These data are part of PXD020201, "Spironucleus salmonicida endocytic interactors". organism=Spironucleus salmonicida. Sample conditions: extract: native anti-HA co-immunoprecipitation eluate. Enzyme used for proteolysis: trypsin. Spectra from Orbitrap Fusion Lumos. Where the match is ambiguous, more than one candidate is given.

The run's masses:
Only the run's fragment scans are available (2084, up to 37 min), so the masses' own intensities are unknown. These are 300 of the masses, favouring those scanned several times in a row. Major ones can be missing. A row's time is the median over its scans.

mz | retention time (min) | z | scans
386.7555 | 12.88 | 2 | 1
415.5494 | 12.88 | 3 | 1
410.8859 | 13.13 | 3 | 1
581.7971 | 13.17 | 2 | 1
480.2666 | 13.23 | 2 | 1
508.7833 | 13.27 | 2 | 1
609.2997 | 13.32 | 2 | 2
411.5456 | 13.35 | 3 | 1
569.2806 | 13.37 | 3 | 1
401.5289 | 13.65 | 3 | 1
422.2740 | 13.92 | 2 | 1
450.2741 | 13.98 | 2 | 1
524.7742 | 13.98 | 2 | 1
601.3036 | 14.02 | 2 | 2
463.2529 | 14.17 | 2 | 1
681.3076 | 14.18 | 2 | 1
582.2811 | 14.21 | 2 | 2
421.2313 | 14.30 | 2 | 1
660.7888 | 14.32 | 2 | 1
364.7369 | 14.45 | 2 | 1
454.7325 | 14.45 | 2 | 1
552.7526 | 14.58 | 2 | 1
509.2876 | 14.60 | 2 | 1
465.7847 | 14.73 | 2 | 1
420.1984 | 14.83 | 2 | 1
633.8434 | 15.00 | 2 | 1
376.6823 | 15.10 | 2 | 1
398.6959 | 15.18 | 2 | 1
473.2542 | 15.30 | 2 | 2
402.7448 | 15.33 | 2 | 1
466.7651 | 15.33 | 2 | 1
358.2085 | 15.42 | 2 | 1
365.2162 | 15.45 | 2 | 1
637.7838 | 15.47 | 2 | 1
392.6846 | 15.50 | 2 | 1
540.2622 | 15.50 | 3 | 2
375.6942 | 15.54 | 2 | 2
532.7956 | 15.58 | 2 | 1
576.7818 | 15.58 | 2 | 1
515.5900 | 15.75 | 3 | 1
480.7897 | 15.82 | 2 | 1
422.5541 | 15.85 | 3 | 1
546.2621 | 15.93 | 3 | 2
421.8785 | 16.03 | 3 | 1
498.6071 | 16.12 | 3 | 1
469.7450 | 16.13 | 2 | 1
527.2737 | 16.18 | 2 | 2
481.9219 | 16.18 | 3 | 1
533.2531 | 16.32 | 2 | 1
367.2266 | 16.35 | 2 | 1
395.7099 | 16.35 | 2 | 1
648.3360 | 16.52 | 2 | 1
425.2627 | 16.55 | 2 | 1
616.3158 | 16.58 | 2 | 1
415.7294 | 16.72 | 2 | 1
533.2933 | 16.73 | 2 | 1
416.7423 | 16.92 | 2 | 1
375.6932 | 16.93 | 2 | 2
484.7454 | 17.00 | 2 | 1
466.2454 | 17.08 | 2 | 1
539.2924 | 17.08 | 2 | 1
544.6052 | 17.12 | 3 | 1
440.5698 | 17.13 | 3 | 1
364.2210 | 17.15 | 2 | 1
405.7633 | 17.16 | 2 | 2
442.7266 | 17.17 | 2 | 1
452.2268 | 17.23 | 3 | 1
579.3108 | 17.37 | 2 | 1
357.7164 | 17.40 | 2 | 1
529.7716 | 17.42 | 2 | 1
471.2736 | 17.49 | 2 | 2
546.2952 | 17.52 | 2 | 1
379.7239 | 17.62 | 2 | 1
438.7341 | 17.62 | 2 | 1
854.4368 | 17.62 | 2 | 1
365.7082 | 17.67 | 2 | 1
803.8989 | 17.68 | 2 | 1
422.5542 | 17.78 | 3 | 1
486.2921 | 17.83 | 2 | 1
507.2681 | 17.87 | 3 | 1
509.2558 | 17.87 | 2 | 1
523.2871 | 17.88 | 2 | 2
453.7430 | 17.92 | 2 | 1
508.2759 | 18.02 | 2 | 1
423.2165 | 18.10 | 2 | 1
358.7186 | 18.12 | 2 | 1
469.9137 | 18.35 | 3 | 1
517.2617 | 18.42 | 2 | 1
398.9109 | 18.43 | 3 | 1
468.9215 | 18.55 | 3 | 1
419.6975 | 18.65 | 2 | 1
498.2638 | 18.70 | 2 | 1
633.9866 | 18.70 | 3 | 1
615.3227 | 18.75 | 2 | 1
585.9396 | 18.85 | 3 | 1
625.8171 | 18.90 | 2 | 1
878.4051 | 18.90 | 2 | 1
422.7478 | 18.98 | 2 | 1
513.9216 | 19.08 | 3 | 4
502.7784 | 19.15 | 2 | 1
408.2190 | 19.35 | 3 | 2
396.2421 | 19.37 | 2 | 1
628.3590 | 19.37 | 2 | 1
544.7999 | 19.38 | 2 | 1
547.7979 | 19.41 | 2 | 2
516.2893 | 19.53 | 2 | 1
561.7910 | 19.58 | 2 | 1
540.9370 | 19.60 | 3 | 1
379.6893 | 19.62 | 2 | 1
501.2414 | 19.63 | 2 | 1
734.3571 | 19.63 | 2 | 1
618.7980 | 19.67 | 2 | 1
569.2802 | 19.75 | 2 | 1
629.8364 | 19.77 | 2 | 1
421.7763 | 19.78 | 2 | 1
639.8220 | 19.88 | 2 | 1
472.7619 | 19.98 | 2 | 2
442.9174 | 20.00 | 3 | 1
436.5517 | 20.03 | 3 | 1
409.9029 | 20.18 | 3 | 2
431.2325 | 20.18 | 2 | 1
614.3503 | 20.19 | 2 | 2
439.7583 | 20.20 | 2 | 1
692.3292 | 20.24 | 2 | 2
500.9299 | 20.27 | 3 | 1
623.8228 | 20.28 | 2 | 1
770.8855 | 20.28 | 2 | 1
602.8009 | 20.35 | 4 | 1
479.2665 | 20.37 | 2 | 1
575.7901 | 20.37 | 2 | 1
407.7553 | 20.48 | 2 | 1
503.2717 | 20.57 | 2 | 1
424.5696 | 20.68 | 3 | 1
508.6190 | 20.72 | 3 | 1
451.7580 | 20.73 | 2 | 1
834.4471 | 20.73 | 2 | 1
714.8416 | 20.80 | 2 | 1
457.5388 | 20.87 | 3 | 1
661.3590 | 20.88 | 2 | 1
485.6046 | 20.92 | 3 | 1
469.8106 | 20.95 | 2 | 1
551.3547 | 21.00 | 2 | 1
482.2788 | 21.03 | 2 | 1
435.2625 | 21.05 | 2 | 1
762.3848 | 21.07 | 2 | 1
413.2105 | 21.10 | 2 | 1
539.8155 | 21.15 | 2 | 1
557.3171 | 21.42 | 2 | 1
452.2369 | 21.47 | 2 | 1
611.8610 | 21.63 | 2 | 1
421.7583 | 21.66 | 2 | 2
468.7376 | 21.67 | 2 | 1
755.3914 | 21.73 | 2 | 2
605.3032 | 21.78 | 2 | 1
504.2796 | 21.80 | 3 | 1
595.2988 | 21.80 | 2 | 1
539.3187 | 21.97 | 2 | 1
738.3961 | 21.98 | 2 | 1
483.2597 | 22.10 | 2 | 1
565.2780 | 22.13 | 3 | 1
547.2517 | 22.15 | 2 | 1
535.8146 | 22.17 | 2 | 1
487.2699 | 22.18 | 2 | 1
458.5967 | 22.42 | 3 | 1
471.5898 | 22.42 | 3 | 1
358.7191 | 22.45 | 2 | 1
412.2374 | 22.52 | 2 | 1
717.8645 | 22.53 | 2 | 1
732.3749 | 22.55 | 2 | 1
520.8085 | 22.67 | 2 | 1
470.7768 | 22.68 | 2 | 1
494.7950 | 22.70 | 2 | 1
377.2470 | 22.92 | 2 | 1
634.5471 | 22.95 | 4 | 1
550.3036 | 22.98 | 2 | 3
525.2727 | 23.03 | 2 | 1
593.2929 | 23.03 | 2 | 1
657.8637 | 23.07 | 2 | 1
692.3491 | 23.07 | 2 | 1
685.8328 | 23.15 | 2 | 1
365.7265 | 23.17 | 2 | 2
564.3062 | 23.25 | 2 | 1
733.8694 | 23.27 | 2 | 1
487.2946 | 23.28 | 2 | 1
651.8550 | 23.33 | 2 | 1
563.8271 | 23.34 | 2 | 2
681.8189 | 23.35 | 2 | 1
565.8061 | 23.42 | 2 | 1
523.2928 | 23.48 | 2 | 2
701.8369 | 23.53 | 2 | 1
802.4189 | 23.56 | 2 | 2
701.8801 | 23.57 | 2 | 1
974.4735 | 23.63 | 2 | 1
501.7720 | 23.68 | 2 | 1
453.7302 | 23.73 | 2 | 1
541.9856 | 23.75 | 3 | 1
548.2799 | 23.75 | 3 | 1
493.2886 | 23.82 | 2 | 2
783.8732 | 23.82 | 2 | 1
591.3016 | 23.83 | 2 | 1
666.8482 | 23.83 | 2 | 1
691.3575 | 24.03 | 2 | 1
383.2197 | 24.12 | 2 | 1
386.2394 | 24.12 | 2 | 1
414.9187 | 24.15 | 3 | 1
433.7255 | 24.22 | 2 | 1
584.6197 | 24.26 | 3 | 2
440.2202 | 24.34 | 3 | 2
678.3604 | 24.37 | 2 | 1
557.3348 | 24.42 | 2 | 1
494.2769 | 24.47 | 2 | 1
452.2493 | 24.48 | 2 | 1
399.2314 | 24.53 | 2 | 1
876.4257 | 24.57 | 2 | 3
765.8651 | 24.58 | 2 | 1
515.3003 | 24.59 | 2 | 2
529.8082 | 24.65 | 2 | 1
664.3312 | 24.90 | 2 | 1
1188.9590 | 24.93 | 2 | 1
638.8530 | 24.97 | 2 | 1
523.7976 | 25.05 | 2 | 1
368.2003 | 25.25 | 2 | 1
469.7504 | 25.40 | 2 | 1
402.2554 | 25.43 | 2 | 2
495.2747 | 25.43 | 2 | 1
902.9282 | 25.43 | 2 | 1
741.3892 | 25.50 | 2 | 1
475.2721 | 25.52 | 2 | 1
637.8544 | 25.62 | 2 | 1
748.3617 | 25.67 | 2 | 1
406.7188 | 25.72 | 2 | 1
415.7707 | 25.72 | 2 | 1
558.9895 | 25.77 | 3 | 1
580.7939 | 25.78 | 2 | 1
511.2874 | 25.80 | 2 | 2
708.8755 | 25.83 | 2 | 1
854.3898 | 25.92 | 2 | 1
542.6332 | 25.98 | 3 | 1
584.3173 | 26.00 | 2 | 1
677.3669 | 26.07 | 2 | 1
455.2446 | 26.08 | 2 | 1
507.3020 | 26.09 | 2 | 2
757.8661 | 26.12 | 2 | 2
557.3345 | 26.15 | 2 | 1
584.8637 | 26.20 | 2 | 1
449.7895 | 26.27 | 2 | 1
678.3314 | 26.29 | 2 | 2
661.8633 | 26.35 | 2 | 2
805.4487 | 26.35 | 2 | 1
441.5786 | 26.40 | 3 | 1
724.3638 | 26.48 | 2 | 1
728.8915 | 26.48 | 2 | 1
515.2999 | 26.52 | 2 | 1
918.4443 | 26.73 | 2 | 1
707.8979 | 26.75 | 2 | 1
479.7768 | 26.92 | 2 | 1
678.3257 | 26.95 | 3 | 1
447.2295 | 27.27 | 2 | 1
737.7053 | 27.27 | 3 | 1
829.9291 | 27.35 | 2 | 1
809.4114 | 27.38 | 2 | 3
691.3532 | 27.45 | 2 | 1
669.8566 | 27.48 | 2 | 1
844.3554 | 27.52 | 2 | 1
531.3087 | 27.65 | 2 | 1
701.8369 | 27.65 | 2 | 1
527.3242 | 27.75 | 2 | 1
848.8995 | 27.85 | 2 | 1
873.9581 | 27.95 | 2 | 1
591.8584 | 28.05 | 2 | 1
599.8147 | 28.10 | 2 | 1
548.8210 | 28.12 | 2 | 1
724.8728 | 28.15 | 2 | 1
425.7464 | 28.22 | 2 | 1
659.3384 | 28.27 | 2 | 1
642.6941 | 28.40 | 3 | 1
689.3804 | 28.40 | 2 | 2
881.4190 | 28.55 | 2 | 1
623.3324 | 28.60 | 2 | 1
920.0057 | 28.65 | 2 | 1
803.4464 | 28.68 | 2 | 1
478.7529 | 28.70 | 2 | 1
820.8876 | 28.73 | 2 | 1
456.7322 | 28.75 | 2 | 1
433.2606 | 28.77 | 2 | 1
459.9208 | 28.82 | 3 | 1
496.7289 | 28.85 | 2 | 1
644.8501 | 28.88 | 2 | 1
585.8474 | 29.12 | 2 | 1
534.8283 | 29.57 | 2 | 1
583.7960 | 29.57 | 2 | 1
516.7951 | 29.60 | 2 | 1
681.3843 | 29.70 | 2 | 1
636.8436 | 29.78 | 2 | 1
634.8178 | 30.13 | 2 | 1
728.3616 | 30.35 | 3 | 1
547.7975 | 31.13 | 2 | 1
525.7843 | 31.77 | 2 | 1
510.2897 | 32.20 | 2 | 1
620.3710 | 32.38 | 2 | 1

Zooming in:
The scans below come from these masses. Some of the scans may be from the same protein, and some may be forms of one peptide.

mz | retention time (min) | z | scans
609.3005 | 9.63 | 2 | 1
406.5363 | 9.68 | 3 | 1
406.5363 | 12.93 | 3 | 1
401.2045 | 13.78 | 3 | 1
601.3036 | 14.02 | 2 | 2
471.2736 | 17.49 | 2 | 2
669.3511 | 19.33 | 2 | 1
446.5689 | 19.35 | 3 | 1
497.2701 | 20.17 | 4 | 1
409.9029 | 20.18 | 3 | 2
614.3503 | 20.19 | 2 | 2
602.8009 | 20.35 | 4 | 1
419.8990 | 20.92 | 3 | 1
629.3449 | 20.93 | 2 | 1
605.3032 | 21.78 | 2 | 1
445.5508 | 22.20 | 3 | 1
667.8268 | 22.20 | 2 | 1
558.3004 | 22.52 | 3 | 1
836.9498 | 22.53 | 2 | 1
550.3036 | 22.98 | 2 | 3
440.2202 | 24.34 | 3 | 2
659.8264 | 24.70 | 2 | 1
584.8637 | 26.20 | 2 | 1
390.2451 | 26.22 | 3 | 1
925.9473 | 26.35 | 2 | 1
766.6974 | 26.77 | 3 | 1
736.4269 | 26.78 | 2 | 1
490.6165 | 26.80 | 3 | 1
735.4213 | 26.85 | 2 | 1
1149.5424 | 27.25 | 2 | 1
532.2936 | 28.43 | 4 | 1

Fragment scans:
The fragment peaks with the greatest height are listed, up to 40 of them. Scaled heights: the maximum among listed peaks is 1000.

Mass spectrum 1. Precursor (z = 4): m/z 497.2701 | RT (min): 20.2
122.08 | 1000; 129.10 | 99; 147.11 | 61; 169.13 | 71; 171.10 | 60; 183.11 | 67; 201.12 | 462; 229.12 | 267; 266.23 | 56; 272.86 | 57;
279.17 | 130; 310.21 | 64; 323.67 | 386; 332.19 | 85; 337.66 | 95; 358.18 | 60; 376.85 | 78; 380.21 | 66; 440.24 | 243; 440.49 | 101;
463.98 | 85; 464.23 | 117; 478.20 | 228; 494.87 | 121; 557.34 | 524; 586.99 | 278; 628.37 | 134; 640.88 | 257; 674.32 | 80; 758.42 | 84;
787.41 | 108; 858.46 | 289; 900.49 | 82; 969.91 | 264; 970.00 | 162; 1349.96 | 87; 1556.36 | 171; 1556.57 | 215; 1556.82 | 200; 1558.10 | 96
Peak identities: 557.34 -> y(5), 201.12 -> a(2), 858.46 -> y(8), 229.12 -> b(2), 640.88 -> y(12)^2, 440.24 -> y(16)^4, 478.20 -> int(PNEH), 628.37 -> y(6), 279.17 -> y(5)^2, 440.49 -> y(16)^4 iso1, 129.10 -> y(1)-H2O, 332.19 -> y(3), 674.32 -> int(PNEHPV), 310.21 -> int(PVL), 147.11 -> y(1)
First choice: VEPNEHPVLLTEAPKNAK, 0.90

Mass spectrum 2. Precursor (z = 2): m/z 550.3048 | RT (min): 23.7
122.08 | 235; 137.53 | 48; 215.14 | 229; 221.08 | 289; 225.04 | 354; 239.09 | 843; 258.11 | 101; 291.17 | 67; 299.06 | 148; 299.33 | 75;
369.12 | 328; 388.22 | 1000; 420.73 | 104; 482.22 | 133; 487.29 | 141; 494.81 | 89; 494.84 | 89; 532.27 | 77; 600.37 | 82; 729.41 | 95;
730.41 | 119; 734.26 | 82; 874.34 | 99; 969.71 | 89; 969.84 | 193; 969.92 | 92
Peak identities: 388.22 -> y(4), 215.14 -> a(2), 487.29 -> y(5), 482.22 -> b(4)-H2O, 729.41 -> y(7), 600.37 -> y(6), 291.17 -> y(3)
First choice: ELQELVPSGK, 0.99

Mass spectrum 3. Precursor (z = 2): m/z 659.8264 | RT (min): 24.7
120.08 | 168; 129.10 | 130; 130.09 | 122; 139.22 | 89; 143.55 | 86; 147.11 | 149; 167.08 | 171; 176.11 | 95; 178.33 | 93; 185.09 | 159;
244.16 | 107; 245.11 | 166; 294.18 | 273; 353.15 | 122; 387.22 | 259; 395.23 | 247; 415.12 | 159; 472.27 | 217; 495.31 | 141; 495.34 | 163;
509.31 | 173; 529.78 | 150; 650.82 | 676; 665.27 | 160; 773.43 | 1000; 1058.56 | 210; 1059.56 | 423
Peak identities: 773.43 -> y(6), 650.82 -> parent-H2O^2, 294.18 -> y(2), 387.22 -> y(6)^2, 395.23 -> y(3), 472.27 -> y(8)^2, 1058.56 -> y(9), 120.08 -> imm(F), 665.27 -> b(6)-H2O, 415.12 -> b(4)-H2O, 529.78 -> y(9)^2, 147.11 -> y(1), 129.10 -> y(1)-H2O, 130.09 -> y(1)-NH3
First choice: EMDGIHQLTFK, 0.99

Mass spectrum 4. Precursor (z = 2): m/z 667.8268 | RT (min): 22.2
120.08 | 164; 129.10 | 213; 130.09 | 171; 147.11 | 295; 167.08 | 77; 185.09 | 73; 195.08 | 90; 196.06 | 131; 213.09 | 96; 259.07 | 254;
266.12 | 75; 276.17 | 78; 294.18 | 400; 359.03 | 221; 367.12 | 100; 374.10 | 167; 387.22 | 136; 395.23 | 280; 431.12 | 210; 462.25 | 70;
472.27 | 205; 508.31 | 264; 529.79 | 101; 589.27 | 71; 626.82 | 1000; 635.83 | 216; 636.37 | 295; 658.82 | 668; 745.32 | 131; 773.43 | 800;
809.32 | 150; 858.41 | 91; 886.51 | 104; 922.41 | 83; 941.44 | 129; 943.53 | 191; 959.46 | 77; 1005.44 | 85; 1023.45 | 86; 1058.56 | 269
Relative to scan 3, the neutral mass is about 16.00 Da heavier. The peaks in common include scan 3's y(1), y(2), y(3), y(6), y(6)^2, y(8)^2, y(9) and y(9)^2.
Peak identities: 773.43 -> y(6), 658.82 -> parent-H2O^2, 294.18 -> y(2), 147.11 -> y(1), 636.37 -> y(5), 395.23 -> y(3), 1058.56 -> y(9), 508.31 -> y(4), 259.07 -> b(2)-H2O, 635.83 -> parent-CH4SO^2, 129.10 -> y(1)-H2O, 431.12 -> b(4)-H2O, 472.27 -> y(8)^2, 943.53 -> y(8), 130.09 -> y(1)-NH3, 374.10 -> b(3)-H2O, 120.08 -> imm(F), 809.32 -> b(7)-H2O, 387.22 -> y(6)^2, 886.51 -> y(7), 529.79 -> y(9)^2, 213.09 -> b(2)-CH4SO, 1023.45 -> b(9)-H2O, 922.41 -> b(8)-H2O, 276.17 -> y(2)-H2O, 266.12 -> int(HQ)
First choice: EM(ox)DGIHQLTFK, 0.99

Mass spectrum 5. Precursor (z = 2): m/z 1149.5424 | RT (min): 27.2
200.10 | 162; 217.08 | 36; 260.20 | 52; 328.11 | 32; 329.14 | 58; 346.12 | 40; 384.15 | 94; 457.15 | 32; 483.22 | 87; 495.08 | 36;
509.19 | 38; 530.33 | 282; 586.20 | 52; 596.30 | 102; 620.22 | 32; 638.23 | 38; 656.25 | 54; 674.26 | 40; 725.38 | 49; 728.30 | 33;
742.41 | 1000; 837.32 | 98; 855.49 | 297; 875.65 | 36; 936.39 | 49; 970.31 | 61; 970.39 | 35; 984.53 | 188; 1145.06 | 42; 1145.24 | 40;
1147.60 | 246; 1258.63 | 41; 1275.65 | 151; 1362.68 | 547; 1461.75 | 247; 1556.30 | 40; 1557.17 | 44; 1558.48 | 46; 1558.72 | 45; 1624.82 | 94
Peak identities: 742.41 -> y(7), 1362.68 -> y(12), 855.49 -> y(8), 530.33 -> y(5), 1461.75 -> y(13), 1147.60 -> y(10), 984.53 -> y(9), 200.10 -> b(2), 1275.65 -> y(11), 596.30 -> int(PDGNVI), 837.32 -> b(7), 384.15 -> int(PDGN), 1624.82 -> y(14), 483.22 -> int(PDGNV), 329.14 -> b(3), 656.25 -> b(6)-H2O, 260.20 -> y(2), 936.39 -> b(8), 725.38 -> y(7)-NH3, 1258.63 -> y(11)-NH3, 674.26 -> b(6), 346.12 -> int(ETD), 217.08 -> int(TD), 328.11 -> int(ETD-H2O)
First choice: AQETDEYVSQYELPDGNVIK, 0.99

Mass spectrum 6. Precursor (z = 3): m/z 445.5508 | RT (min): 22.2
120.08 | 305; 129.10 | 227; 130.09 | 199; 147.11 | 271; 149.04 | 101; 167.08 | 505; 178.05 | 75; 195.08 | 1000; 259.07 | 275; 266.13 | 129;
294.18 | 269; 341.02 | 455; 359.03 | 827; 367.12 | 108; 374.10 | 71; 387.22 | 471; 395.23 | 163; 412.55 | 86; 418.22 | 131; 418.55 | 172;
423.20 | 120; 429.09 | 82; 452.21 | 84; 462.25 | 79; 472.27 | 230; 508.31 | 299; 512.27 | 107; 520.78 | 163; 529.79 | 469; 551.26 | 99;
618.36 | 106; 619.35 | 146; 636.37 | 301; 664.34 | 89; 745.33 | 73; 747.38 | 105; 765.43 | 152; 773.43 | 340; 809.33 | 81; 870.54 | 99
Same neutral mass as scan 4, at another charge and at about the same time. Recurring here: that scan's y(2), y(3), y(4), y(5), y(6), y(6)^2, y(8)^2 and y(9)^2.
Peak identities: 387.22 -> y(6)^2, 529.79 -> y(9)^2, 773.43 -> y(6), 120.08 -> imm(F), 636.37 -> y(5), 508.31 -> y(4), 259.07 -> b(2)-H2O, 147.11 -> y(1), 294.18 -> y(2), 472.27 -> y(8)^2, 129.10 -> y(1)-H2O, 130.09 -> y(1)-NH3, 395.23 -> y(3), 520.78 -> y(9)-H2O^2, 619.35 -> y(5)-NH3, 266.13 -> int(HQ), 423.20 -> int(DGIH), 618.36 -> y(5)-H2O, 809.33 -> b(7)-H2O, 374.10 -> b(3)-H2O
First choice: EM(ox)DGIHQLTFK, 0.99

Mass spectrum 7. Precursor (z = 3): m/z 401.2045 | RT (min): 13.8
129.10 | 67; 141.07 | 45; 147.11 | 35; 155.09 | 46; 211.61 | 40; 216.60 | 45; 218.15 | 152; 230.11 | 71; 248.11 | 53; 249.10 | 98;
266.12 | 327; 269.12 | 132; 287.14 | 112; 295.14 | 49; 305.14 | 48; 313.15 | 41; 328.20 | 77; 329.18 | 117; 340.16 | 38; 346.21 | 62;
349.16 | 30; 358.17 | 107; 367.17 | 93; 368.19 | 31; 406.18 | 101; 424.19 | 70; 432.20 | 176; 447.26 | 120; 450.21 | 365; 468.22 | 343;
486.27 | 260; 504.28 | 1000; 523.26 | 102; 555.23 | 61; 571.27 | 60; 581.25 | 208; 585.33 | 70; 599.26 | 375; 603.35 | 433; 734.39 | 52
Peak identities: 504.28 -> y(5), 603.35 -> y(6), 599.26 -> b(5), 450.21 -> b(4)-H2O, 468.22 -> b(4), 266.12 -> b(2), 486.27 -> y(5)-H2O, 581.25 -> b(5)-H2O, 218.15 -> y(2), 269.12 -> int(GTQ-H2O), 447.26 -> y(4), 329.18 -> y(3)-NH3, 287.14 -> int(GTQ), 358.17 -> int(GTQA), 249.10 -> b(2)-NH3, 367.17 -> b(3), 328.20 -> y(3)-H2O, 230.11 -> int(QT), 585.33 -> y(6)-H2O, 129.10 -> y(1)-H2O, 346.21 -> y(3), 571.27 -> a(5), 248.11 -> b(2)-H2O, 734.39 -> y(7), 147.11 -> y(1), 349.16 -> b(3)-H2O
First choice: HQTTMVGTQAK, 0.99

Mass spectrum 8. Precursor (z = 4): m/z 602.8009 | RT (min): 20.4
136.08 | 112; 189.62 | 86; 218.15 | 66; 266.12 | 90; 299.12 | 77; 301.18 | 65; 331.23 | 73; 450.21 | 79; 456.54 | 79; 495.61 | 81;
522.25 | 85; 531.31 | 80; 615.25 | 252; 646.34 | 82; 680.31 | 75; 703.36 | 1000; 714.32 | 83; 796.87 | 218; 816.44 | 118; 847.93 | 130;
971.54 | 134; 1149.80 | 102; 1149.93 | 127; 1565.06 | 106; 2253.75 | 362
Peak identities: 703.36 -> y(7), 615.25 -> b(5), 796.87 -> b(14)^2, 847.93 -> y(16)^2, 816.44 -> y(8), 136.08 -> imm(Y), 266.12 -> b(2), 522.25 -> int(KTEY), 714.32 -> b(6), 646.34 -> y(6), 531.31 -> y(5), 450.21 -> b(4)-H2O, 299.12 -> b(5)-H2O^2, 331.23 -> y(3), 218.15 -> y(2), 301.18 -> int(AKT)
First choice: HQTTM(ox)VGTQAKTEYIGDEALAK, 0.90

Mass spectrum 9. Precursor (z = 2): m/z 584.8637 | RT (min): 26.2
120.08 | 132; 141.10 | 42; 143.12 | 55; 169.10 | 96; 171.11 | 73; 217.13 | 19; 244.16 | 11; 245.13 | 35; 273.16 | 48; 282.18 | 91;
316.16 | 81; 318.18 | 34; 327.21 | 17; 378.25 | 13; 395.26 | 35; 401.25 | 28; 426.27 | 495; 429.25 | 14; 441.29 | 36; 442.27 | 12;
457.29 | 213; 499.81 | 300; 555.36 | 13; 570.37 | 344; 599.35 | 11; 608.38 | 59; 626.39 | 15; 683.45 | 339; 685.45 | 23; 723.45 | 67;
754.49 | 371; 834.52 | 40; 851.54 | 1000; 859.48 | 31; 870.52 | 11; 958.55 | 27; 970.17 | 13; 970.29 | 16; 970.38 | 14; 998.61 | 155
Peak identities: 851.54 -> y(8), 426.27 -> y(8)^2, 754.49 -> y(7), 570.37 -> y(5), 683.45 -> y(6), 499.81 -> y(9)^2, 457.29 -> y(4), 998.61 -> y(9), 120.08 -> imm(F), 169.10 -> int(PA), 282.18 -> int(PAI), 316.16 -> int(FPA), 171.11 -> b(2), 608.38 -> int(PAIIGR), 143.12 -> a(2), 141.10 -> int(PA-CO), 834.52 -> y(8)-NH3, 245.13 -> int(FP), 395.26 -> int(PAII), 318.18 -> b(3), 217.13 -> int(FP-CO), 327.21 -> int(IGR), 429.25 -> int(FPAI), 599.35 -> b(6), 244.16 -> y(2)
First choice: AVFPAIIGRPK, 0.99

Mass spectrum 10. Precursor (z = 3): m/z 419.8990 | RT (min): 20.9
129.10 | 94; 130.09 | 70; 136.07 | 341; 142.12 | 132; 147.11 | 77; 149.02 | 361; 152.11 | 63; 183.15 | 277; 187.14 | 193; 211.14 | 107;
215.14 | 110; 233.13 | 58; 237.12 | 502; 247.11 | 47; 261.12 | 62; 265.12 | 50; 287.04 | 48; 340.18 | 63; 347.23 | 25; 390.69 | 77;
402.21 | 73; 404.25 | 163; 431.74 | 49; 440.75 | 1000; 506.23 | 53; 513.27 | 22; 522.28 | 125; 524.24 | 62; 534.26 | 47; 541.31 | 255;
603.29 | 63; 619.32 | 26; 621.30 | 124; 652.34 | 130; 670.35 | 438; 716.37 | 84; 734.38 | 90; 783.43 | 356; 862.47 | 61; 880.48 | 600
Peak identities: 440.75 -> y(8)^2, 880.48 -> y(8), 237.12 -> int(TY-CO), 670.35 -> y(6), 783.43 -> y(7), 136.07 -> imm(Y), 183.15 -> int(PI-CO), 541.31 -> y(5), 187.14 -> a(2), 404.25 -> y(4), 652.34 -> y(6)-H2O, 522.28 -> y(9)^2, 621.30 -> int(PIEHGS), 215.14 -> b(2), 211.14 -> int(PI), 129.10 -> y(1)-H2O, 147.11 -> y(1), 130.09 -> y(1)-NH3, 340.18 -> int(PIE), 261.12 -> int(YP), 862.47 -> y(8)-H2O, 233.13 -> int(YP-CO), 265.12 -> int(TY), 431.74 -> y(8)-H2O^2, 247.11 -> int(TY-H2O), 534.26 -> int(PIEHG), 347.23 -> y(3), 513.27 -> y(9)-H2O^2
First choice: LTYPIEHGSIK, 0.99

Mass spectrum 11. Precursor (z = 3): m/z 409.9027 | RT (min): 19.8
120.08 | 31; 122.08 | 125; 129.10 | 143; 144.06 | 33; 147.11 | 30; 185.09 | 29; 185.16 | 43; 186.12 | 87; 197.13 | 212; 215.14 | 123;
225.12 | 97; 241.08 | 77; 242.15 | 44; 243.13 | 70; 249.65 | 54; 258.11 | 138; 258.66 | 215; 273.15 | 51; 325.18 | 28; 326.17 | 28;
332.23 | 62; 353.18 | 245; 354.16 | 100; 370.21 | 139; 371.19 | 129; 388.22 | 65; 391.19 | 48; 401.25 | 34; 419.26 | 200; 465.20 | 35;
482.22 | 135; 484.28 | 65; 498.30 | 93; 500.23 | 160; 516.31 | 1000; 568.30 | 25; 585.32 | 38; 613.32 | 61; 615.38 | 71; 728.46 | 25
Relative to scan 2, this peptide measures about 128.09 Da heavier. Shifted by that mass: that scan's y(3) to 419.26 (y(4) here), y(4) to 516.31 (y(5) here), y(5) to 615.38 (y(6) here), y(6) to 728.46 (y(7) here).
Peak identities: 516.31 -> y(5), 353.18 -> b(3)-H2O, 258.66 -> y(5)^2, 197.13 -> int(VP), 419.26 -> y(4), 500.23 -> b(4), 129.10 -> y(1)-H2O, 370.21 -> int(PSGK), 258.11 -> int(QE), 482.22 -> b(4)-H2O, 371.19 -> b(3), 215.14 -> a(2), 354.16 -> b(3)-NH3, 225.12 -> b(2)-H2O, 498.30 -> y(5)-H2O, 186.12 -> int(GK), 615.38 -> y(6), 243.13 -> b(2), 484.28 -> y(9)-H2O^2, 332.23 -> y(3), 613.32 -> b(5), 249.65 -> y(5)-H2O^2, 273.15 -> int(SGK), 242.15 -> int(LQ), 585.32 -> a(5), 401.25 -> y(4)-H2O, 147.11 -> y(1), 185.09 -> int(PS), 728.46 -> y(7)
First choice: ELQELVPSGKK, 0.99

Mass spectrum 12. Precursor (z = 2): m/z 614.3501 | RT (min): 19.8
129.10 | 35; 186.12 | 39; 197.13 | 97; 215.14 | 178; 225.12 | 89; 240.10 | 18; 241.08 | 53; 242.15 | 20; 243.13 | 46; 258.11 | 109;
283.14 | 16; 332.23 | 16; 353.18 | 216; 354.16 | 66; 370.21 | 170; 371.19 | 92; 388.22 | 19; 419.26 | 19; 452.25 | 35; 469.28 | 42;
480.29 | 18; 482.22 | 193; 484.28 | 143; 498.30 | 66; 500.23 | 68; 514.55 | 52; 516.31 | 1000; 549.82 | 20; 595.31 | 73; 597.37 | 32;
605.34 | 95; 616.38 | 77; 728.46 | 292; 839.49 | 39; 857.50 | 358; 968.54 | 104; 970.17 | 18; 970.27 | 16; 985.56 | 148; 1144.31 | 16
Same neutral mass as scan 11, at another charge and at about the same time. Shared peaks include scan 11's b(2), b(3), b(4), y(3), y(4), y(5) and y(7).
Peak identities: 516.31 -> y(5), 857.50 -> y(8), 728.46 -> y(7), 353.18 -> b(3)-H2O, 482.22 -> b(4)-H2O, 215.14 -> a(2), 370.21 -> int(PSGK), 985.56 -> y(9), 484.28 -> y(9)-H2O^2, 258.11 -> int(QE), 968.54 -> y(9)-NH3, 197.13 -> int(VP), 605.34 -> parent-H2O^2, 371.19 -> b(3), 225.12 -> b(2)-H2O, 595.31 -> b(5)-H2O, 500.23 -> b(4), 354.16 -> b(3)-NH3, 498.30 -> y(5)-H2O, 243.13 -> b(2), 839.49 -> y(8)-H2O, 186.12 -> int(GK), 129.10 -> y(1)-H2O, 597.37 -> y(6)-H2O, 242.15 -> int(LQ), 549.82 -> y(10)^2, 419.26 -> y(4), 240.10 -> int(QE-H2O), 332.23 -> y(3)
First choice: ELQELVPSGKK, 0.99

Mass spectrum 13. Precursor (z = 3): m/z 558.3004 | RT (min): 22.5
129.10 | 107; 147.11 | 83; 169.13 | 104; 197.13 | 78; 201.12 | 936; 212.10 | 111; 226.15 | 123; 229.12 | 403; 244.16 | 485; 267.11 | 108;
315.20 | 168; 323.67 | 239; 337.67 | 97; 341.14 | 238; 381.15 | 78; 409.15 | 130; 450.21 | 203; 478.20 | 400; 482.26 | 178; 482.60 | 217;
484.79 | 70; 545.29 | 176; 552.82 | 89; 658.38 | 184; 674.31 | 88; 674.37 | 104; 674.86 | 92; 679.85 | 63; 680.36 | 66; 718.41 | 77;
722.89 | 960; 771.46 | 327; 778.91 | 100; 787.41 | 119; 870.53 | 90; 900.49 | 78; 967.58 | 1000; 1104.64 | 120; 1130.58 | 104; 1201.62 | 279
Compared with scan 1, this peptide measures about 313.17 Da lighter. Shared peaks include that scan's b(2) and y(1). Shifted by that mass: that scan's y(5) to 244.16 (y(2) here), y(6) to 315.20 (y(3) here), y(8) to 545.29 (y(5) here).
Peak identities: 967.58 -> y(9), 722.89 -> y(13)^2, 201.12 -> a(2), 244.16 -> y(2), 229.12 -> b(2), 478.20 -> int(PNEH), 771.46 -> y(7), 341.14 -> int(EPN), 482.60 -> y(13)^3 iso1, 658.38 -> y(6), 482.26 -> y(13)^3, 545.29 -> y(5), 315.20 -> y(3), 226.15 -> y(2)-H2O, 1104.64 -> y(10), 787.41 -> y(14)^2, 212.10 -> int(PN), 267.11 -> int(EH), 129.10 -> y(1)-H2O, 169.13 -> int(PV-CO), 870.53 -> y(8), 552.82 -> y(10)^2, 147.11 -> y(1), 197.13 -> int(PV), 381.15 -> int(NEH), 680.36 -> b(12)^2 iso1, 679.85 -> b(12)^2
First choice: VEPNEHPVLLTEAPK, 0.99

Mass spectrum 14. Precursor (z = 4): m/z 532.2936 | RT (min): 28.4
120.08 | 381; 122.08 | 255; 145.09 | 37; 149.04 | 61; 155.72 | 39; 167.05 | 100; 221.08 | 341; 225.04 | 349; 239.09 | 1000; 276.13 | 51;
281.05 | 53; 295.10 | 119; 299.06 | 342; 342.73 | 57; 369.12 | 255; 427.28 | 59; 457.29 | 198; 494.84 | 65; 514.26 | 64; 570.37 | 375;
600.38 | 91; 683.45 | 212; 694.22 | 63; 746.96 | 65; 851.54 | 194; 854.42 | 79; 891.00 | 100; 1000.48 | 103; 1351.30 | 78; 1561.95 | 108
Against scan 9, the neutral mass is about 957.43 Da heavier. The peaks in common include that scan's y(4), y(5), y(6) and y(8).
Peak identities: 120.08 -> imm(F), 570.37 -> y(5), 683.45 -> y(6), 457.29 -> y(4), 851.54 -> y(8), 746.96 -> y(14)^2, 276.13 -> b(3)
First choice: AGFAGDDAPRAVFPAIIGRPK, 0.90

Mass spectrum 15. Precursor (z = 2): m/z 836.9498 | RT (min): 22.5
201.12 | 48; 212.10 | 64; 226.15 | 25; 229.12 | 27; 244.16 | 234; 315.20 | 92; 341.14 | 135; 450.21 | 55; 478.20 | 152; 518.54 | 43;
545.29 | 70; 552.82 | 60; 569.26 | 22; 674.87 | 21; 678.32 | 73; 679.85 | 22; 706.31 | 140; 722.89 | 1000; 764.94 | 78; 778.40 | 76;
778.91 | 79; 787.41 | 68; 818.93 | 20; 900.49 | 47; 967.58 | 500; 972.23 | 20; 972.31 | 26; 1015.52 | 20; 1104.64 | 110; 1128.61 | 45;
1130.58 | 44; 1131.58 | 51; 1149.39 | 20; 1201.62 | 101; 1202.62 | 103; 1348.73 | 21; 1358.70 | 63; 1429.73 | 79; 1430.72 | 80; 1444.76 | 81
Same neutral mass as scan 13, at another charge and at about the same time. Recurring here: that scan's y(2), y(3), y(5), y(9), y(10), y(10)^2, y(13)^2 and y(14)^2.
Peak identities: 722.89 -> y(13)^2, 967.58 -> y(9), 244.16 -> y(2), 478.20 -> int(PNEH), 706.31 -> b(6), 341.14 -> int(EPN), 1104.64 -> y(10), 315.20 -> y(3), 1444.76 -> y(13), 1430.72 -> b(13) iso1, 778.91 -> y(14)-NH3^2, 1429.73 -> b(13), 778.40 -> y(14)-H2O^2, 678.32 -> a(6), 545.29 -> y(5), 787.41 -> y(14)^2, 212.10 -> int(PN), 1358.70 -> b(12), 552.82 -> y(10)^2, 201.12 -> a(2), 1128.61 -> b(10), 229.12 -> b(2), 226.15 -> y(2)-H2O, 569.26 -> b(5), 679.85 -> b(12)^2, 1015.52 -> b(9)
First choice: VEPNEHPVLLTEAPK, 0.99

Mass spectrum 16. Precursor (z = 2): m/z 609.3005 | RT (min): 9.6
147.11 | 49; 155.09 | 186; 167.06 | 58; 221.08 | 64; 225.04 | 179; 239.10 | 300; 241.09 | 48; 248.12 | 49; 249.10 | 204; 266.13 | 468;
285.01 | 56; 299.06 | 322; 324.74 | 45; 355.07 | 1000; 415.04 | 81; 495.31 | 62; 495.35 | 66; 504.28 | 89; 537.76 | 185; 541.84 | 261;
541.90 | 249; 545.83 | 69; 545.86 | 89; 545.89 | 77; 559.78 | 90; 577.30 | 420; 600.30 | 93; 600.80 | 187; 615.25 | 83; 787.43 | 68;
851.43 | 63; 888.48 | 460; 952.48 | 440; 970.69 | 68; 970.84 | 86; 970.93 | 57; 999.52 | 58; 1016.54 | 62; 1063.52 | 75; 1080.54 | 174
Relative to scan 7, this peptide measures about 15.99 Da heavier. Shared peaks include that scan's b(2), y(1) and y(5). Moved by the same mass: that scan's b(5) to 615.25.
Peak identities: 266.13 -> b(2), 888.48 -> y(9)-CH4SO, 952.48 -> y(9), 577.30 -> parent-CH4SO^2, 249.10 -> b(2)-NH3, 1080.54 -> y(10), 600.30 -> parent-H2O^2, 504.28 -> y(5), 615.25 -> b(5), 1063.52 -> y(10)-NH3, 787.43 -> y(8)-CH4SO, 851.43 -> y(8), 1016.54 -> y(10)-CH4SO, 147.11 -> y(1), 248.12 -> b(2)-H2O
First choice: HQTTM(ox)VGTQAK, 0.99

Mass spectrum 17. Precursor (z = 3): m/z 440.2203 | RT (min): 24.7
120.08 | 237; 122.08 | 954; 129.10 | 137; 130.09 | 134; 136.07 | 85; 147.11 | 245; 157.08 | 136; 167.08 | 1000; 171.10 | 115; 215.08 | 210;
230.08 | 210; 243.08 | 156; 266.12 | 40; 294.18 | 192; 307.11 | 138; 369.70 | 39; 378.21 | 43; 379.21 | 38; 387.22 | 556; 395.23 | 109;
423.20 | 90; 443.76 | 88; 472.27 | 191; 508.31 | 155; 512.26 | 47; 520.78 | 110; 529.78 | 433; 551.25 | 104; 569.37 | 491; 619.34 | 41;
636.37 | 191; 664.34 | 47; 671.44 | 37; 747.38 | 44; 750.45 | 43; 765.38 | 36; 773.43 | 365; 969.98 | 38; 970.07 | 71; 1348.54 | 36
Same neutral mass as scan 3, in a different charge state and at about the same time. The peaks in common include that scan's y(1), y(2), y(3), y(6), y(6)^2, y(8)^2 and y(9)^2.
Peak identities: 387.22 -> y(6)^2, 529.78 -> y(9)^2, 773.43 -> y(6), 147.11 -> y(1), 120.08 -> imm(F), 294.18 -> y(2), 472.27 -> y(8)^2, 636.37 -> y(5), 243.08 -> b(2)-H2O, 508.31 -> y(4), 129.10 -> y(1)-H2O, 130.09 -> y(1)-NH3, 520.78 -> y(9)-H2O^2, 395.23 -> y(3), 423.20 -> int(DGIH), 443.76 -> y(7)^2, 378.21 -> y(6)-H2O^2, 619.34 -> y(5)-NH3, 266.12 -> int(HQ), 379.21 -> int(IHQ)
First choice: EMDGIHQLTFK, 0.99

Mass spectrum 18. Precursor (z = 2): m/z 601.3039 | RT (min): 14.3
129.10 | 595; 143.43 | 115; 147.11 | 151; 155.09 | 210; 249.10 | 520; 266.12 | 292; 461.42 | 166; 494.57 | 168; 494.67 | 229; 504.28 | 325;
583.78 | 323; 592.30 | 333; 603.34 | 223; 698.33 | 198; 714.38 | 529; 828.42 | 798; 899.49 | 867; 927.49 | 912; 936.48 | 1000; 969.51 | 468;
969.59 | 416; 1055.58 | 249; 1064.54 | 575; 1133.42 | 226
Same neutral mass as scan 7, in a different charge state. Recurring here: scan 7's b(2), y(1), y(5) and y(6).
Peak identities: 936.48 -> y(9), 129.10 -> y(1)-H2O, 1064.54 -> y(10), 249.10 -> b(2)-NH3, 592.30 -> parent-H2O^2, 504.28 -> y(5), 266.12 -> b(2), 603.34 -> y(6), 698.33 -> b(6), 147.11 -> y(1)
First choice: HQTTMVGTQAK, 0.99

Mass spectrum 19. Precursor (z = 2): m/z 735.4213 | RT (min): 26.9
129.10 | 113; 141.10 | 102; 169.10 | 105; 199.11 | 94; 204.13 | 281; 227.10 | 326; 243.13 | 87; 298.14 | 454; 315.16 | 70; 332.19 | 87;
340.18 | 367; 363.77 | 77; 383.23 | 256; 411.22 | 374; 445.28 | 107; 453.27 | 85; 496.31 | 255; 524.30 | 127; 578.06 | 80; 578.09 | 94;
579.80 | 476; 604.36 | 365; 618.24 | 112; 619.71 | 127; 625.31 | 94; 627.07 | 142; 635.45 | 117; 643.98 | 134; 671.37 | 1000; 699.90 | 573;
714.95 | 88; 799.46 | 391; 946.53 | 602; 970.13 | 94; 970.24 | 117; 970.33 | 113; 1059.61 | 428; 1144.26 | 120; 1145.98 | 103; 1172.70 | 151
Peak identities: 671.37 -> b(6), 946.53 -> y(8), 699.90 -> y(12)^2, 298.14 -> b(3), 1059.61 -> y(9), 799.46 -> b(7), 411.22 -> b(4), 340.18 -> int(PEL), 227.10 -> int(PE), 204.13 -> y(2), 383.23 -> a(4), 496.31 -> a(5), 1172.70 -> y(10), 524.30 -> b(5), 129.10 -> y(1)-H2O, 445.28 -> y(4), 169.10 -> b(2), 141.10 -> a(2), 199.11 -> int(PE-CO), 332.19 -> y(3), 243.13 -> int(EL), 453.27 -> int(PELL), 315.16 -> y(3)-NH3
First choice: APELLFKPELQGK, 0.99

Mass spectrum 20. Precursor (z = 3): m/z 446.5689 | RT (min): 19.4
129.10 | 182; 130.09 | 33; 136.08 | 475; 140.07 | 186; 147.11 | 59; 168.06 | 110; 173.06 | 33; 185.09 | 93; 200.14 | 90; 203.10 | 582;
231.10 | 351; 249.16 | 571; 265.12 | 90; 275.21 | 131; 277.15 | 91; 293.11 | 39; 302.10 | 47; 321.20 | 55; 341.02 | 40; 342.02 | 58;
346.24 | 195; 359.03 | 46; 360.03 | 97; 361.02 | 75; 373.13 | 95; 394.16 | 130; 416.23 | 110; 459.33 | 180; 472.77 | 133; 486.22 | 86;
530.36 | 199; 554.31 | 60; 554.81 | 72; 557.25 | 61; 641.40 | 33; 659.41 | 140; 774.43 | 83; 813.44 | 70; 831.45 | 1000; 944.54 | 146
Peak identities: 831.45 -> y(8), 203.10 -> a(2), 249.16 -> int(YI-CO), 136.08 -> imm(Y), 231.10 -> b(2), 530.36 -> y(5), 346.24 -> y(3), 129.10 -> y(1)-H2O, 459.33 -> y(4), 944.54 -> y(9), 659.41 -> y(6), 472.77 -> y(9)^2, 275.21 -> y(2), 394.16 -> b(3), 416.23 -> y(8)^2, 373.13 -> int(GDEA), 277.15 -> int(YI), 265.12 -> int(EY-CO), 200.14 -> int(AK), 774.43 -> y(7), 554.81 -> y(10)^2 iso1, 813.44 -> y(8)-H2O, 554.31 -> y(10)^2, 147.11 -> y(1), 321.20 -> y(6)-H2O^2, 302.10 -> int(GDE), 293.11 -> int(EY), 641.40 -> y(6)-H2O, 130.09 -> y(1)-NH3, 173.06 -> int(GD)
First choice: TEYIGDEALAKK, 0.99

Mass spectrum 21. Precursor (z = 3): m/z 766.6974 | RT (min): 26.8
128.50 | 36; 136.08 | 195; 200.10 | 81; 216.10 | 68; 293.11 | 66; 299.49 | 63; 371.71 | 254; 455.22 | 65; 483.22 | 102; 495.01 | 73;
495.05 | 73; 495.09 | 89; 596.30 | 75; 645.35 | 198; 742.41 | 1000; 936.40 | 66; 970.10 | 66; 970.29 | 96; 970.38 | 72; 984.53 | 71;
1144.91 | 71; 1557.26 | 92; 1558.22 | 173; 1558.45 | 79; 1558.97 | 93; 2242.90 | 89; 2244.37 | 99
Same neutral mass as scan 5, in a different charge state and at about the same time. Recurring here: that scan's b(2), b(8), y(7) and y(9).
Peak identities: 742.41 -> y(7), 371.71 -> y(7)^2, 645.35 -> y(6), 136.08 -> imm(Y), 483.22 -> int(PDGNV), 200.10 -> b(2), 596.30 -> int(PDGNVI), 984.53 -> y(9), 216.10 -> int(SQ), 293.11 -> int(EY), 936.40 -> b(8)
First choice: AQETDEYVSQYELPDGNVIK, 0.90

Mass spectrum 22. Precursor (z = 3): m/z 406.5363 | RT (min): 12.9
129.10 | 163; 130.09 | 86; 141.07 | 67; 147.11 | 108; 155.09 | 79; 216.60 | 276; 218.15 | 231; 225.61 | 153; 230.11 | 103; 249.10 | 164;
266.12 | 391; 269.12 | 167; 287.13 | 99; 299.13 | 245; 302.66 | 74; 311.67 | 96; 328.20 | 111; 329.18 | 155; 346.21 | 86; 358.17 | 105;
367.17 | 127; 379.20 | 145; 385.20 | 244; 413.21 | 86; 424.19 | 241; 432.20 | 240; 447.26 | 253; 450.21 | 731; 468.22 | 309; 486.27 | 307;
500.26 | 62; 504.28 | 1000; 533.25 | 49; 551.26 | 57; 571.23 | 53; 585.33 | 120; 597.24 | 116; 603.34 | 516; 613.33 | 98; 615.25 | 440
The same neutral mass as scan 16, in a different charge state, but 3 min later. The peaks in common include that scan's b(2), b(5), y(1) and y(5).
Peak identities: 504.28 -> y(5), 450.21 -> b(4)-H2O, 603.34 -> y(6), 615.25 -> b(5), 266.12 -> b(2), 468.22 -> b(4), 486.27 -> y(5)-H2O, 447.26 -> y(4), 299.13 -> b(5)-H2O^2, 385.20 -> parent-CH4SO^3, 218.15 -> y(2), 269.12 -> int(GTQ-H2O), 249.10 -> b(2)-NH3, 129.10 -> y(1)-H2O, 329.18 -> y(3)-NH3, 225.61 -> b(4)-H2O^2, 367.17 -> b(3), 585.33 -> y(6)-H2O, 597.24 -> b(5)-H2O, 328.20 -> y(3)-H2O, 147.11 -> y(1), 358.17 -> int(GTQA), 230.11 -> int(QT), 287.13 -> int(GTQ), 130.09 -> y(1)-NH3, 346.21 -> y(3), 551.26 -> b(5)-CH4SO
First choice: HQTTM(ox)VGTQAK, 0.99

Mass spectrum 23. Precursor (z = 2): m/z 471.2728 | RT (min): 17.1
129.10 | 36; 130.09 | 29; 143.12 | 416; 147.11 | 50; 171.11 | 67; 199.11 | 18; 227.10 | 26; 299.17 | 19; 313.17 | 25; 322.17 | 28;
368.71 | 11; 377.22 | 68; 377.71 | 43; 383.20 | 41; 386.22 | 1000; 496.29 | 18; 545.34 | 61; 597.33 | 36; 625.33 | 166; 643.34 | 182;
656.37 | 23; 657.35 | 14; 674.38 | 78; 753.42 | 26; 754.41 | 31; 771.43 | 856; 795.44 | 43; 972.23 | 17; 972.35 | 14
Peak identities: 386.22 -> y(6)^2, 771.43 -> y(6), 143.12 -> a(2), 625.33 -> int(PERLE), 674.38 -> y(5), 377.22 -> y(6)-H2O^2, 171.11 -> b(2), 545.34 -> y(4), 147.11 -> y(1), 377.71 -> y(6)-NH3^2, 795.44 -> b(7), 383.20 -> int(PER), 129.10 -> y(1)-H2O, 754.41 -> y(6)-NH3, 130.09 -> y(1)-NH3, 227.10 -> int(PE), 753.42 -> y(6)-H2O, 656.37 -> y(5)-H2O, 496.29 -> int(LPER), 199.11 -> int(PE-CO), 657.35 -> y(5)-NH3
First choice: GLPERLEK, 0.85

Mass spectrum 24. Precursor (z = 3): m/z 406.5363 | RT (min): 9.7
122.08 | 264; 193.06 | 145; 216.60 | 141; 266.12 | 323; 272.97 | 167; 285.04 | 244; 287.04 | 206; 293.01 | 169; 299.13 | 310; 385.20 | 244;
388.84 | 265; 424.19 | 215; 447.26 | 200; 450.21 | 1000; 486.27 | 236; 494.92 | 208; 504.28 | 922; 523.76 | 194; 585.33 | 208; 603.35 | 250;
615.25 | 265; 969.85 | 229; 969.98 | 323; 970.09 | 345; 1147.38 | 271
The same precursor as scan 22, but 3 min earlier. Shared peaks include scan 22's b(2), b(5), y(4), y(5) and y(6).
Peak identities: 450.21 -> b(4)-H2O, 504.28 -> y(5), 266.12 -> b(2), 299.13 -> b(5)-H2O^2, 615.25 -> b(5), 603.35 -> y(6), 385.20 -> parent-CH4SO^3, 486.27 -> y(5)-H2O, 585.33 -> y(6)-H2O, 447.26 -> y(4)
First choice: HQTTM(ox)VGTQAK, 0.90

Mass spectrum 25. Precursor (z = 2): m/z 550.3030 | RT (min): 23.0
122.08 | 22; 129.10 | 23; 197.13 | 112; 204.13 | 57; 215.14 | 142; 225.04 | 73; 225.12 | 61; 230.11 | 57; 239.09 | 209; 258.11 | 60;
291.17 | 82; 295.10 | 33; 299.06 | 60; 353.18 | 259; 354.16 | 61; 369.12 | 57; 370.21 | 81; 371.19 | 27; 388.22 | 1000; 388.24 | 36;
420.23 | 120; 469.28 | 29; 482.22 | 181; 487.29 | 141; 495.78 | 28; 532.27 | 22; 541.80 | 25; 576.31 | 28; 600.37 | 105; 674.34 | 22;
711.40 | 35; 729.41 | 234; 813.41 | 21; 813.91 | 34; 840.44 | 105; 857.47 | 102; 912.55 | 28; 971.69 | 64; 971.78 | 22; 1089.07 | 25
The same precursor as scan 2. The peaks in common include scan 2's y(3), y(4), y(5), y(6) and y(7).
Peak identities: 388.22 -> y(4), 353.18 -> b(3)-H2O, 729.41 -> y(7), 482.22 -> b(4)-H2O, 215.14 -> a(2), 487.29 -> y(5), 420.23 -> y(8)-H2O^2, 197.13 -> int(VP), 840.44 -> y(8)-NH3, 600.37 -> y(6), 857.47 -> y(8), 291.17 -> y(3), 370.21 -> y(4)-H2O, 225.12 -> b(2)-H2O, 354.16 -> b(3)-NH3, 258.11 -> int(QE), 230.11 -> int(QE-CO), 204.13 -> y(2), 711.40 -> y(7)-H2O, 469.28 -> y(5)-H2O, 371.19 -> b(3), 129.10 -> y(1)-H2O
First choice: ELQELVPSGK, 0.99

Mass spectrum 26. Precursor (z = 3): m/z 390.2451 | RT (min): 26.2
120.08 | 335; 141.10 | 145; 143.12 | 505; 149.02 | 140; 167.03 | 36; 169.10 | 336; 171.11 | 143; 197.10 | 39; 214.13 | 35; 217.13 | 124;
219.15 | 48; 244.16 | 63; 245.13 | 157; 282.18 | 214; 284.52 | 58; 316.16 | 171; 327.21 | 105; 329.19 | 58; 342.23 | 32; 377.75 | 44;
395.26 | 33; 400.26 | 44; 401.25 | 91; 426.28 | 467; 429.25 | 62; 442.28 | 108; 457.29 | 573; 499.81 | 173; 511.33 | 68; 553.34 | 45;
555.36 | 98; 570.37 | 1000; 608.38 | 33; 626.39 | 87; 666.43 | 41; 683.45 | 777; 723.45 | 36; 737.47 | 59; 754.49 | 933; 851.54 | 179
Same neutral mass as scan 9, in a different charge state and at about the same time. The peaks in common include scan 9's y(2), y(4), y(5), y(6), y(7), y(8), y(8)^2 and y(9)^2.
Peak identities: 570.37 -> y(5), 754.49 -> y(7), 683.45 -> y(6), 457.29 -> y(4), 143.12 -> a(2), 426.28 -> y(8)^2, 169.10 -> int(PA), 120.08 -> imm(F), 282.18 -> int(PAI), 851.54 -> y(8), 499.81 -> y(9)^2, 316.16 -> int(FPA), 245.13 -> int(FP), 141.10 -> int(PA-CO), 171.11 -> b(2), 217.13 -> int(FP-CO), 327.21 -> int(IGR), 244.16 -> y(2), 429.25 -> int(FPAI), 737.47 -> y(7)-NH3, 284.52 -> y(8)^3, 553.34 -> y(5)-NH3, 377.75 -> y(7)^2, 400.26 -> y(3), 666.43 -> y(6)-NH3, 214.13 -> int(GR), 608.38 -> int(PAIIGR), 395.26 -> int(PAII), 342.23 -> y(6)^2
First choice: AVFPAIIGRPK, 0.99

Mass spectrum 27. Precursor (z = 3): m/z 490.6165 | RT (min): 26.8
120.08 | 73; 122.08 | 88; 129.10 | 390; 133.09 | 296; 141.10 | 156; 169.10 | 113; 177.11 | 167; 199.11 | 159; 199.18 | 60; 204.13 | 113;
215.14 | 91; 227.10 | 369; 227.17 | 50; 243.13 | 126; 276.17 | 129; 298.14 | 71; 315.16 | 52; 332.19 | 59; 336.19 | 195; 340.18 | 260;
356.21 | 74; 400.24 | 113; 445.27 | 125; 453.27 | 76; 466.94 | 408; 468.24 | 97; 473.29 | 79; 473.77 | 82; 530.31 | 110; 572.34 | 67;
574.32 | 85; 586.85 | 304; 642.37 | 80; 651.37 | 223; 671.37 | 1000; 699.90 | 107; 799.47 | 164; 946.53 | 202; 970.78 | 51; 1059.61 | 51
Same neutral mass as scan 19, at another charge and at about the same time. The peaks in common include that scan's b(6), b(7), y(2), y(3), y(4), y(8), y(9) and y(12)^2.
Peak identities: 671.37 -> b(6), 466.94 -> y(12)^3, 129.10 -> y(1)-H2O, 227.10 -> int(PE), 586.85 -> y(10)^2, 340.18 -> int(PEL), 651.37 -> y(11)^2, 946.53 -> y(8), 336.19 -> y(6)^2, 799.47 -> b(7), 199.11 -> int(PE-CO), 141.10 -> a(2), 276.17 -> int(FK), 243.13 -> int(EL), 445.27 -> y(4), 204.13 -> y(2), 400.24 -> b(7)^2, 169.10 -> b(2), 530.31 -> y(9)^2, 699.90 -> y(12)^2, 468.24 -> int(PELQ), 215.14 -> int(EL-CO), 574.32 -> y(5), 473.77 -> y(8)^2, 642.37 -> y(11)-H2O^2, 453.27 -> int(PELL), 356.21 -> int(ELL), 120.08 -> imm(F), 298.14 -> b(3), 199.18 -> int(LL-CO), 332.19 -> y(3), 315.16 -> y(3)-NH3, 1059.61 -> y(9), 227.17 -> int(LL)
First choice: APELLFKPELQGK, 0.99

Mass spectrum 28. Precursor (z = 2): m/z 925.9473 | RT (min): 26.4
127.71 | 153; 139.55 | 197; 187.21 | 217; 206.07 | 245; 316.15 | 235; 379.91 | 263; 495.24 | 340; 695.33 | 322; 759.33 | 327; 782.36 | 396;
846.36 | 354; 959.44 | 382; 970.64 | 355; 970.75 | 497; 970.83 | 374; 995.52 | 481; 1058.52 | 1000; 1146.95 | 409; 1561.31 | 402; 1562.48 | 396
Peak identities: 1058.52 -> y(10), 782.36 -> y(8)-CH4SO, 959.44 -> y(9), 846.36 -> y(8), 759.33 -> y(7), 695.33 -> y(7)-CH4SO, 316.15 -> b(3)
First choice: SDLYTNVVLSGGSTM(ox)YK, 0.90

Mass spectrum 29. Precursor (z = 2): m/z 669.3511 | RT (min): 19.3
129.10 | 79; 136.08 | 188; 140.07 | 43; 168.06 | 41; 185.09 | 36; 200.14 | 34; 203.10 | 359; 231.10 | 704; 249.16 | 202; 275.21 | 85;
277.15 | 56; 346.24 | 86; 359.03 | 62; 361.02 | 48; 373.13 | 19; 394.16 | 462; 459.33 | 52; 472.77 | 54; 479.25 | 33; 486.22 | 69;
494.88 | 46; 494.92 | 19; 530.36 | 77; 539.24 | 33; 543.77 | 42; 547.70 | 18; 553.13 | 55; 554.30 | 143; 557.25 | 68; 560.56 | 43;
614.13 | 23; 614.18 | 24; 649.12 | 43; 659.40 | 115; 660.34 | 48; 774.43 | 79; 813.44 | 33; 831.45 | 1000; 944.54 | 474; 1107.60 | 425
Same neutral mass as scan 20, at another charge and at about the same time. Shared peaks include that scan's y(4), y(5), y(6), y(7), y(8), y(9), y(9)^2 and y(10)^2.
Peak identities: 831.45 -> y(8), 231.10 -> b(2), 944.54 -> y(9), 394.16 -> b(3), 1107.60 -> y(10), 203.10 -> a(2), 249.16 -> int(YI-CO), 136.08 -> imm(Y), 554.30 -> y(10)^2, 659.40 -> y(6), 346.24 -> y(3), 275.21 -> y(2), 129.10 -> y(1)-H2O, 774.43 -> y(7), 530.36 -> y(5), 277.15 -> int(YI), 472.77 -> y(9)^2, 459.33 -> y(4), 660.34 -> parent-H2O^2, 200.14 -> int(AK), 813.44 -> y(8)-H2O, 373.13 -> int(GDEA)
First choice: TEYIGDEALAKK, 0.99

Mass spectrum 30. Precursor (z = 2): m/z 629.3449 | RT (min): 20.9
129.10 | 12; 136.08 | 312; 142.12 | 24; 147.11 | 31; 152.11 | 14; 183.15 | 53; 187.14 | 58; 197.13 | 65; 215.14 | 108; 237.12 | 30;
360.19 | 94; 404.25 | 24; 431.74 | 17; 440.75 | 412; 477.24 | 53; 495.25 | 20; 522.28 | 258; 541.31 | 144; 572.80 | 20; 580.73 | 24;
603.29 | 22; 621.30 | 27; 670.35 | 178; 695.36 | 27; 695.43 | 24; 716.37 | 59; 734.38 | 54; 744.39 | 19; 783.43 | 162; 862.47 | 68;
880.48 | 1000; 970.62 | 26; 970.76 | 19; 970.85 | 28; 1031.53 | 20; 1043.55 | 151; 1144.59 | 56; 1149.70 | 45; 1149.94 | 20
Same neutral mass as scan 10, in a different charge state and at about the same time. Recurring here: scan 10's y(1), y(4), y(5), y(6), y(7), y(8), y(8)^2 and y(9)^2.
Peak identities: 880.48 -> y(8), 440.75 -> y(8)^2, 136.08 -> imm(Y), 522.28 -> y(9)^2, 670.35 -> y(6), 783.43 -> y(7), 1043.55 -> y(9), 541.31 -> y(5), 215.14 -> b(2), 360.19 -> b(3)-H2O, 862.47 -> y(8)-H2O, 197.13 -> b(2)-H2O, 187.14 -> a(2), 1144.59 -> y(10), 477.24 -> int(PIEH), 147.11 -> y(1), 621.30 -> int(PIEHGS), 404.25 -> y(4), 572.80 -> y(10)^2, 431.74 -> y(8)-H2O^2, 129.10 -> y(1)-H2O
First choice: LTYPIEHGSIK, 0.99

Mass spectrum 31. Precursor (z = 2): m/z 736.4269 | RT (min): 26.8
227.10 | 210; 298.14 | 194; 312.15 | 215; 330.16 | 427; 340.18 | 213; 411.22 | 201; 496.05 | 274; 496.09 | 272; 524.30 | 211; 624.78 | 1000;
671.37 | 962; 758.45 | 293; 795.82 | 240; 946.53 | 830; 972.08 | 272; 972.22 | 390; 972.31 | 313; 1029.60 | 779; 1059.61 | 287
Peak identities: 671.37 -> b(6), 946.53 -> y(8), 1059.61 -> y(9), 340.18 -> int(PEL), 524.30 -> b(5), 411.22 -> b(4), 298.14 -> b(3)
First choice: APELLFKPELQGK via the M+2 peak, 0.90

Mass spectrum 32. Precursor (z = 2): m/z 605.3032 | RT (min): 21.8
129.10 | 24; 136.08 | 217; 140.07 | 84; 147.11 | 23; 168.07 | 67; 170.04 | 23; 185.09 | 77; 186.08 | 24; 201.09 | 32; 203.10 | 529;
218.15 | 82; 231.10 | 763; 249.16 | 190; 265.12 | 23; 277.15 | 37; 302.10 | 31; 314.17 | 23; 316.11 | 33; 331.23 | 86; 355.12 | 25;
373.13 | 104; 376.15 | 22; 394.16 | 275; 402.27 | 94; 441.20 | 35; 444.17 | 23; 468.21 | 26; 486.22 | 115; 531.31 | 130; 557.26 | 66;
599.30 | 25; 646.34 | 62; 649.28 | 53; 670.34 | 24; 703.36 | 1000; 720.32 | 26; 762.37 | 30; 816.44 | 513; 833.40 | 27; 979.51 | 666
Compared with scan 20, the neutral mass is about 128.09 Da lighter. Recurring here: that scan's b(2), b(3) and y(1). Moved by the same mass: that scan's y(3) to 218.15 (y(2) here), y(4) to 331.23 (y(3) here), y(5) to 402.27 (y(4) here), y(6) to 531.31 (y(5) here), y(7) to 646.34 (y(6) here).
Peak identities: 703.36 -> y(7), 231.10 -> b(2), 979.51 -> y(9), 203.10 -> a(2), 816.44 -> y(8), 394.16 -> b(3), 136.08 -> imm(Y), 249.16 -> int(YI-CO), 531.31 -> y(5), 373.13 -> int(GDEA), 402.27 -> y(4), 331.23 -> y(3), 218.15 -> y(2), 646.34 -> y(6), 277.15 -> int(YI), 316.11 -> int(DEA), 201.09 -> int(EA), 302.10 -> int(GDE), 129.10 -> y(1)-H2O, 147.11 -> y(1), 314.17 -> int(EAL), 376.15 -> b(3)-H2O
First choice: TEYIGDEALAK, 0.99

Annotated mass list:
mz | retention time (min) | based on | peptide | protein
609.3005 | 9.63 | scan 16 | HQTTM(ox)VGTQAK | Actin (V6LIA4)
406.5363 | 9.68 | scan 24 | HQTTM(ox)VGTQAK | Actin (V6LIA4)
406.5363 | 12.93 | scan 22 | HQTTM(ox)VGTQAK | Actin (V6LIA4)
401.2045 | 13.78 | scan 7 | HQTTMVGTQAK | Actin (V6LIA4)
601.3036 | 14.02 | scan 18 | HQTTMVGTQAK | Actin (V6LIA4)
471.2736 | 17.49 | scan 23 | GLPERLEK | Actin (V6LIA4)
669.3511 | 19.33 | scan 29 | TEYIGDEALAKK | Actin (V6LIA4)
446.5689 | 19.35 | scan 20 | TEYIGDEALAKK | Actin (V6LIA4)
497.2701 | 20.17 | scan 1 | VEPNEHPVLLTEAPKNAK | Actin (V6LIA4)
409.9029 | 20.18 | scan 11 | ELQELVPSGKK | Actin (V6LIA4)
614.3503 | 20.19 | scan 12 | ELQELVPSGKK | Actin (V6LIA4)
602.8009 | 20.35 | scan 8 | HQTTM(ox)VGTQAKTEYIGDEALAK | Actin (V6LIA4)
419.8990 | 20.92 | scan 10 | LTYPIEHGSIK | Actin (V6LIA4)
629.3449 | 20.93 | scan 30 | LTYPIEHGSIK | Actin (V6LIA4)
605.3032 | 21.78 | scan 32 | TEYIGDEALAK | Actin (V6LIA4)
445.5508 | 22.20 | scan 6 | EM(ox)DGIHQLTFK | Actin (V6LIA4)
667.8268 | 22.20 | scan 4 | EM(ox)DGIHQLTFK | Actin (V6LIA4)
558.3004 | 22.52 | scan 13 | VEPNEHPVLLTEAPK | Actin (V6LIA4)
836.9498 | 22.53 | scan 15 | VEPNEHPVLLTEAPK | Actin (V6LIA4)
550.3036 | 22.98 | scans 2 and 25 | ELQELVPSGK | Actin (V6LIA4)
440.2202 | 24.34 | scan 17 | EMDGIHQLTFK | Actin (V6LIA4)
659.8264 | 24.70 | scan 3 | EMDGIHQLTFK | Actin (V6LIA4)
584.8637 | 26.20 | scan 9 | AVFPAIIGRPK | Actin (V6LIA4)
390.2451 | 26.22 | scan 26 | AVFPAIIGRPK | Actin (V6LIA4)
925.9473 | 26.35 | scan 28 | SDLYTNVVLSGGSTM(ox)YK | Actin (V6LIA4)
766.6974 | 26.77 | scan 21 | AQETDEYVSQYELPDGNVIK | Actin (V6LIA4)
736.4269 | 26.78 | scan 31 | APELLFKPELQGK via the M+2 peak | Actin (V6LIA4)
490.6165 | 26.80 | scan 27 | APELLFKPELQGK | Actin (V6LIA4)
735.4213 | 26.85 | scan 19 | APELLFKPELQGK | Actin (V6LIA4)
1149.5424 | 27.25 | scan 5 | AQETDEYVSQYELPDGNVIK | Actin (V6LIA4)
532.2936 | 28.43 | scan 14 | AGFAGDDAPRAVFPAIIGRPK | Actin (V6LIA4)

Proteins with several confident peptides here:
- Scans 1, 2, 3, 4, 5, 6, 7, 8, 9, 10, 11, 12, 13, 14, 15, 16, 17, 18, 19, 20, 21, 22, 23, 24, 25, 26, 27, 28, 29, 30, 31 and 32: 16 peptides of Actin (SS50377_15845, V6LIA4). These scans cover residues 20-63, 68-78, 97-114, 231-250, 258-281 and 292-327 of its 376 residues.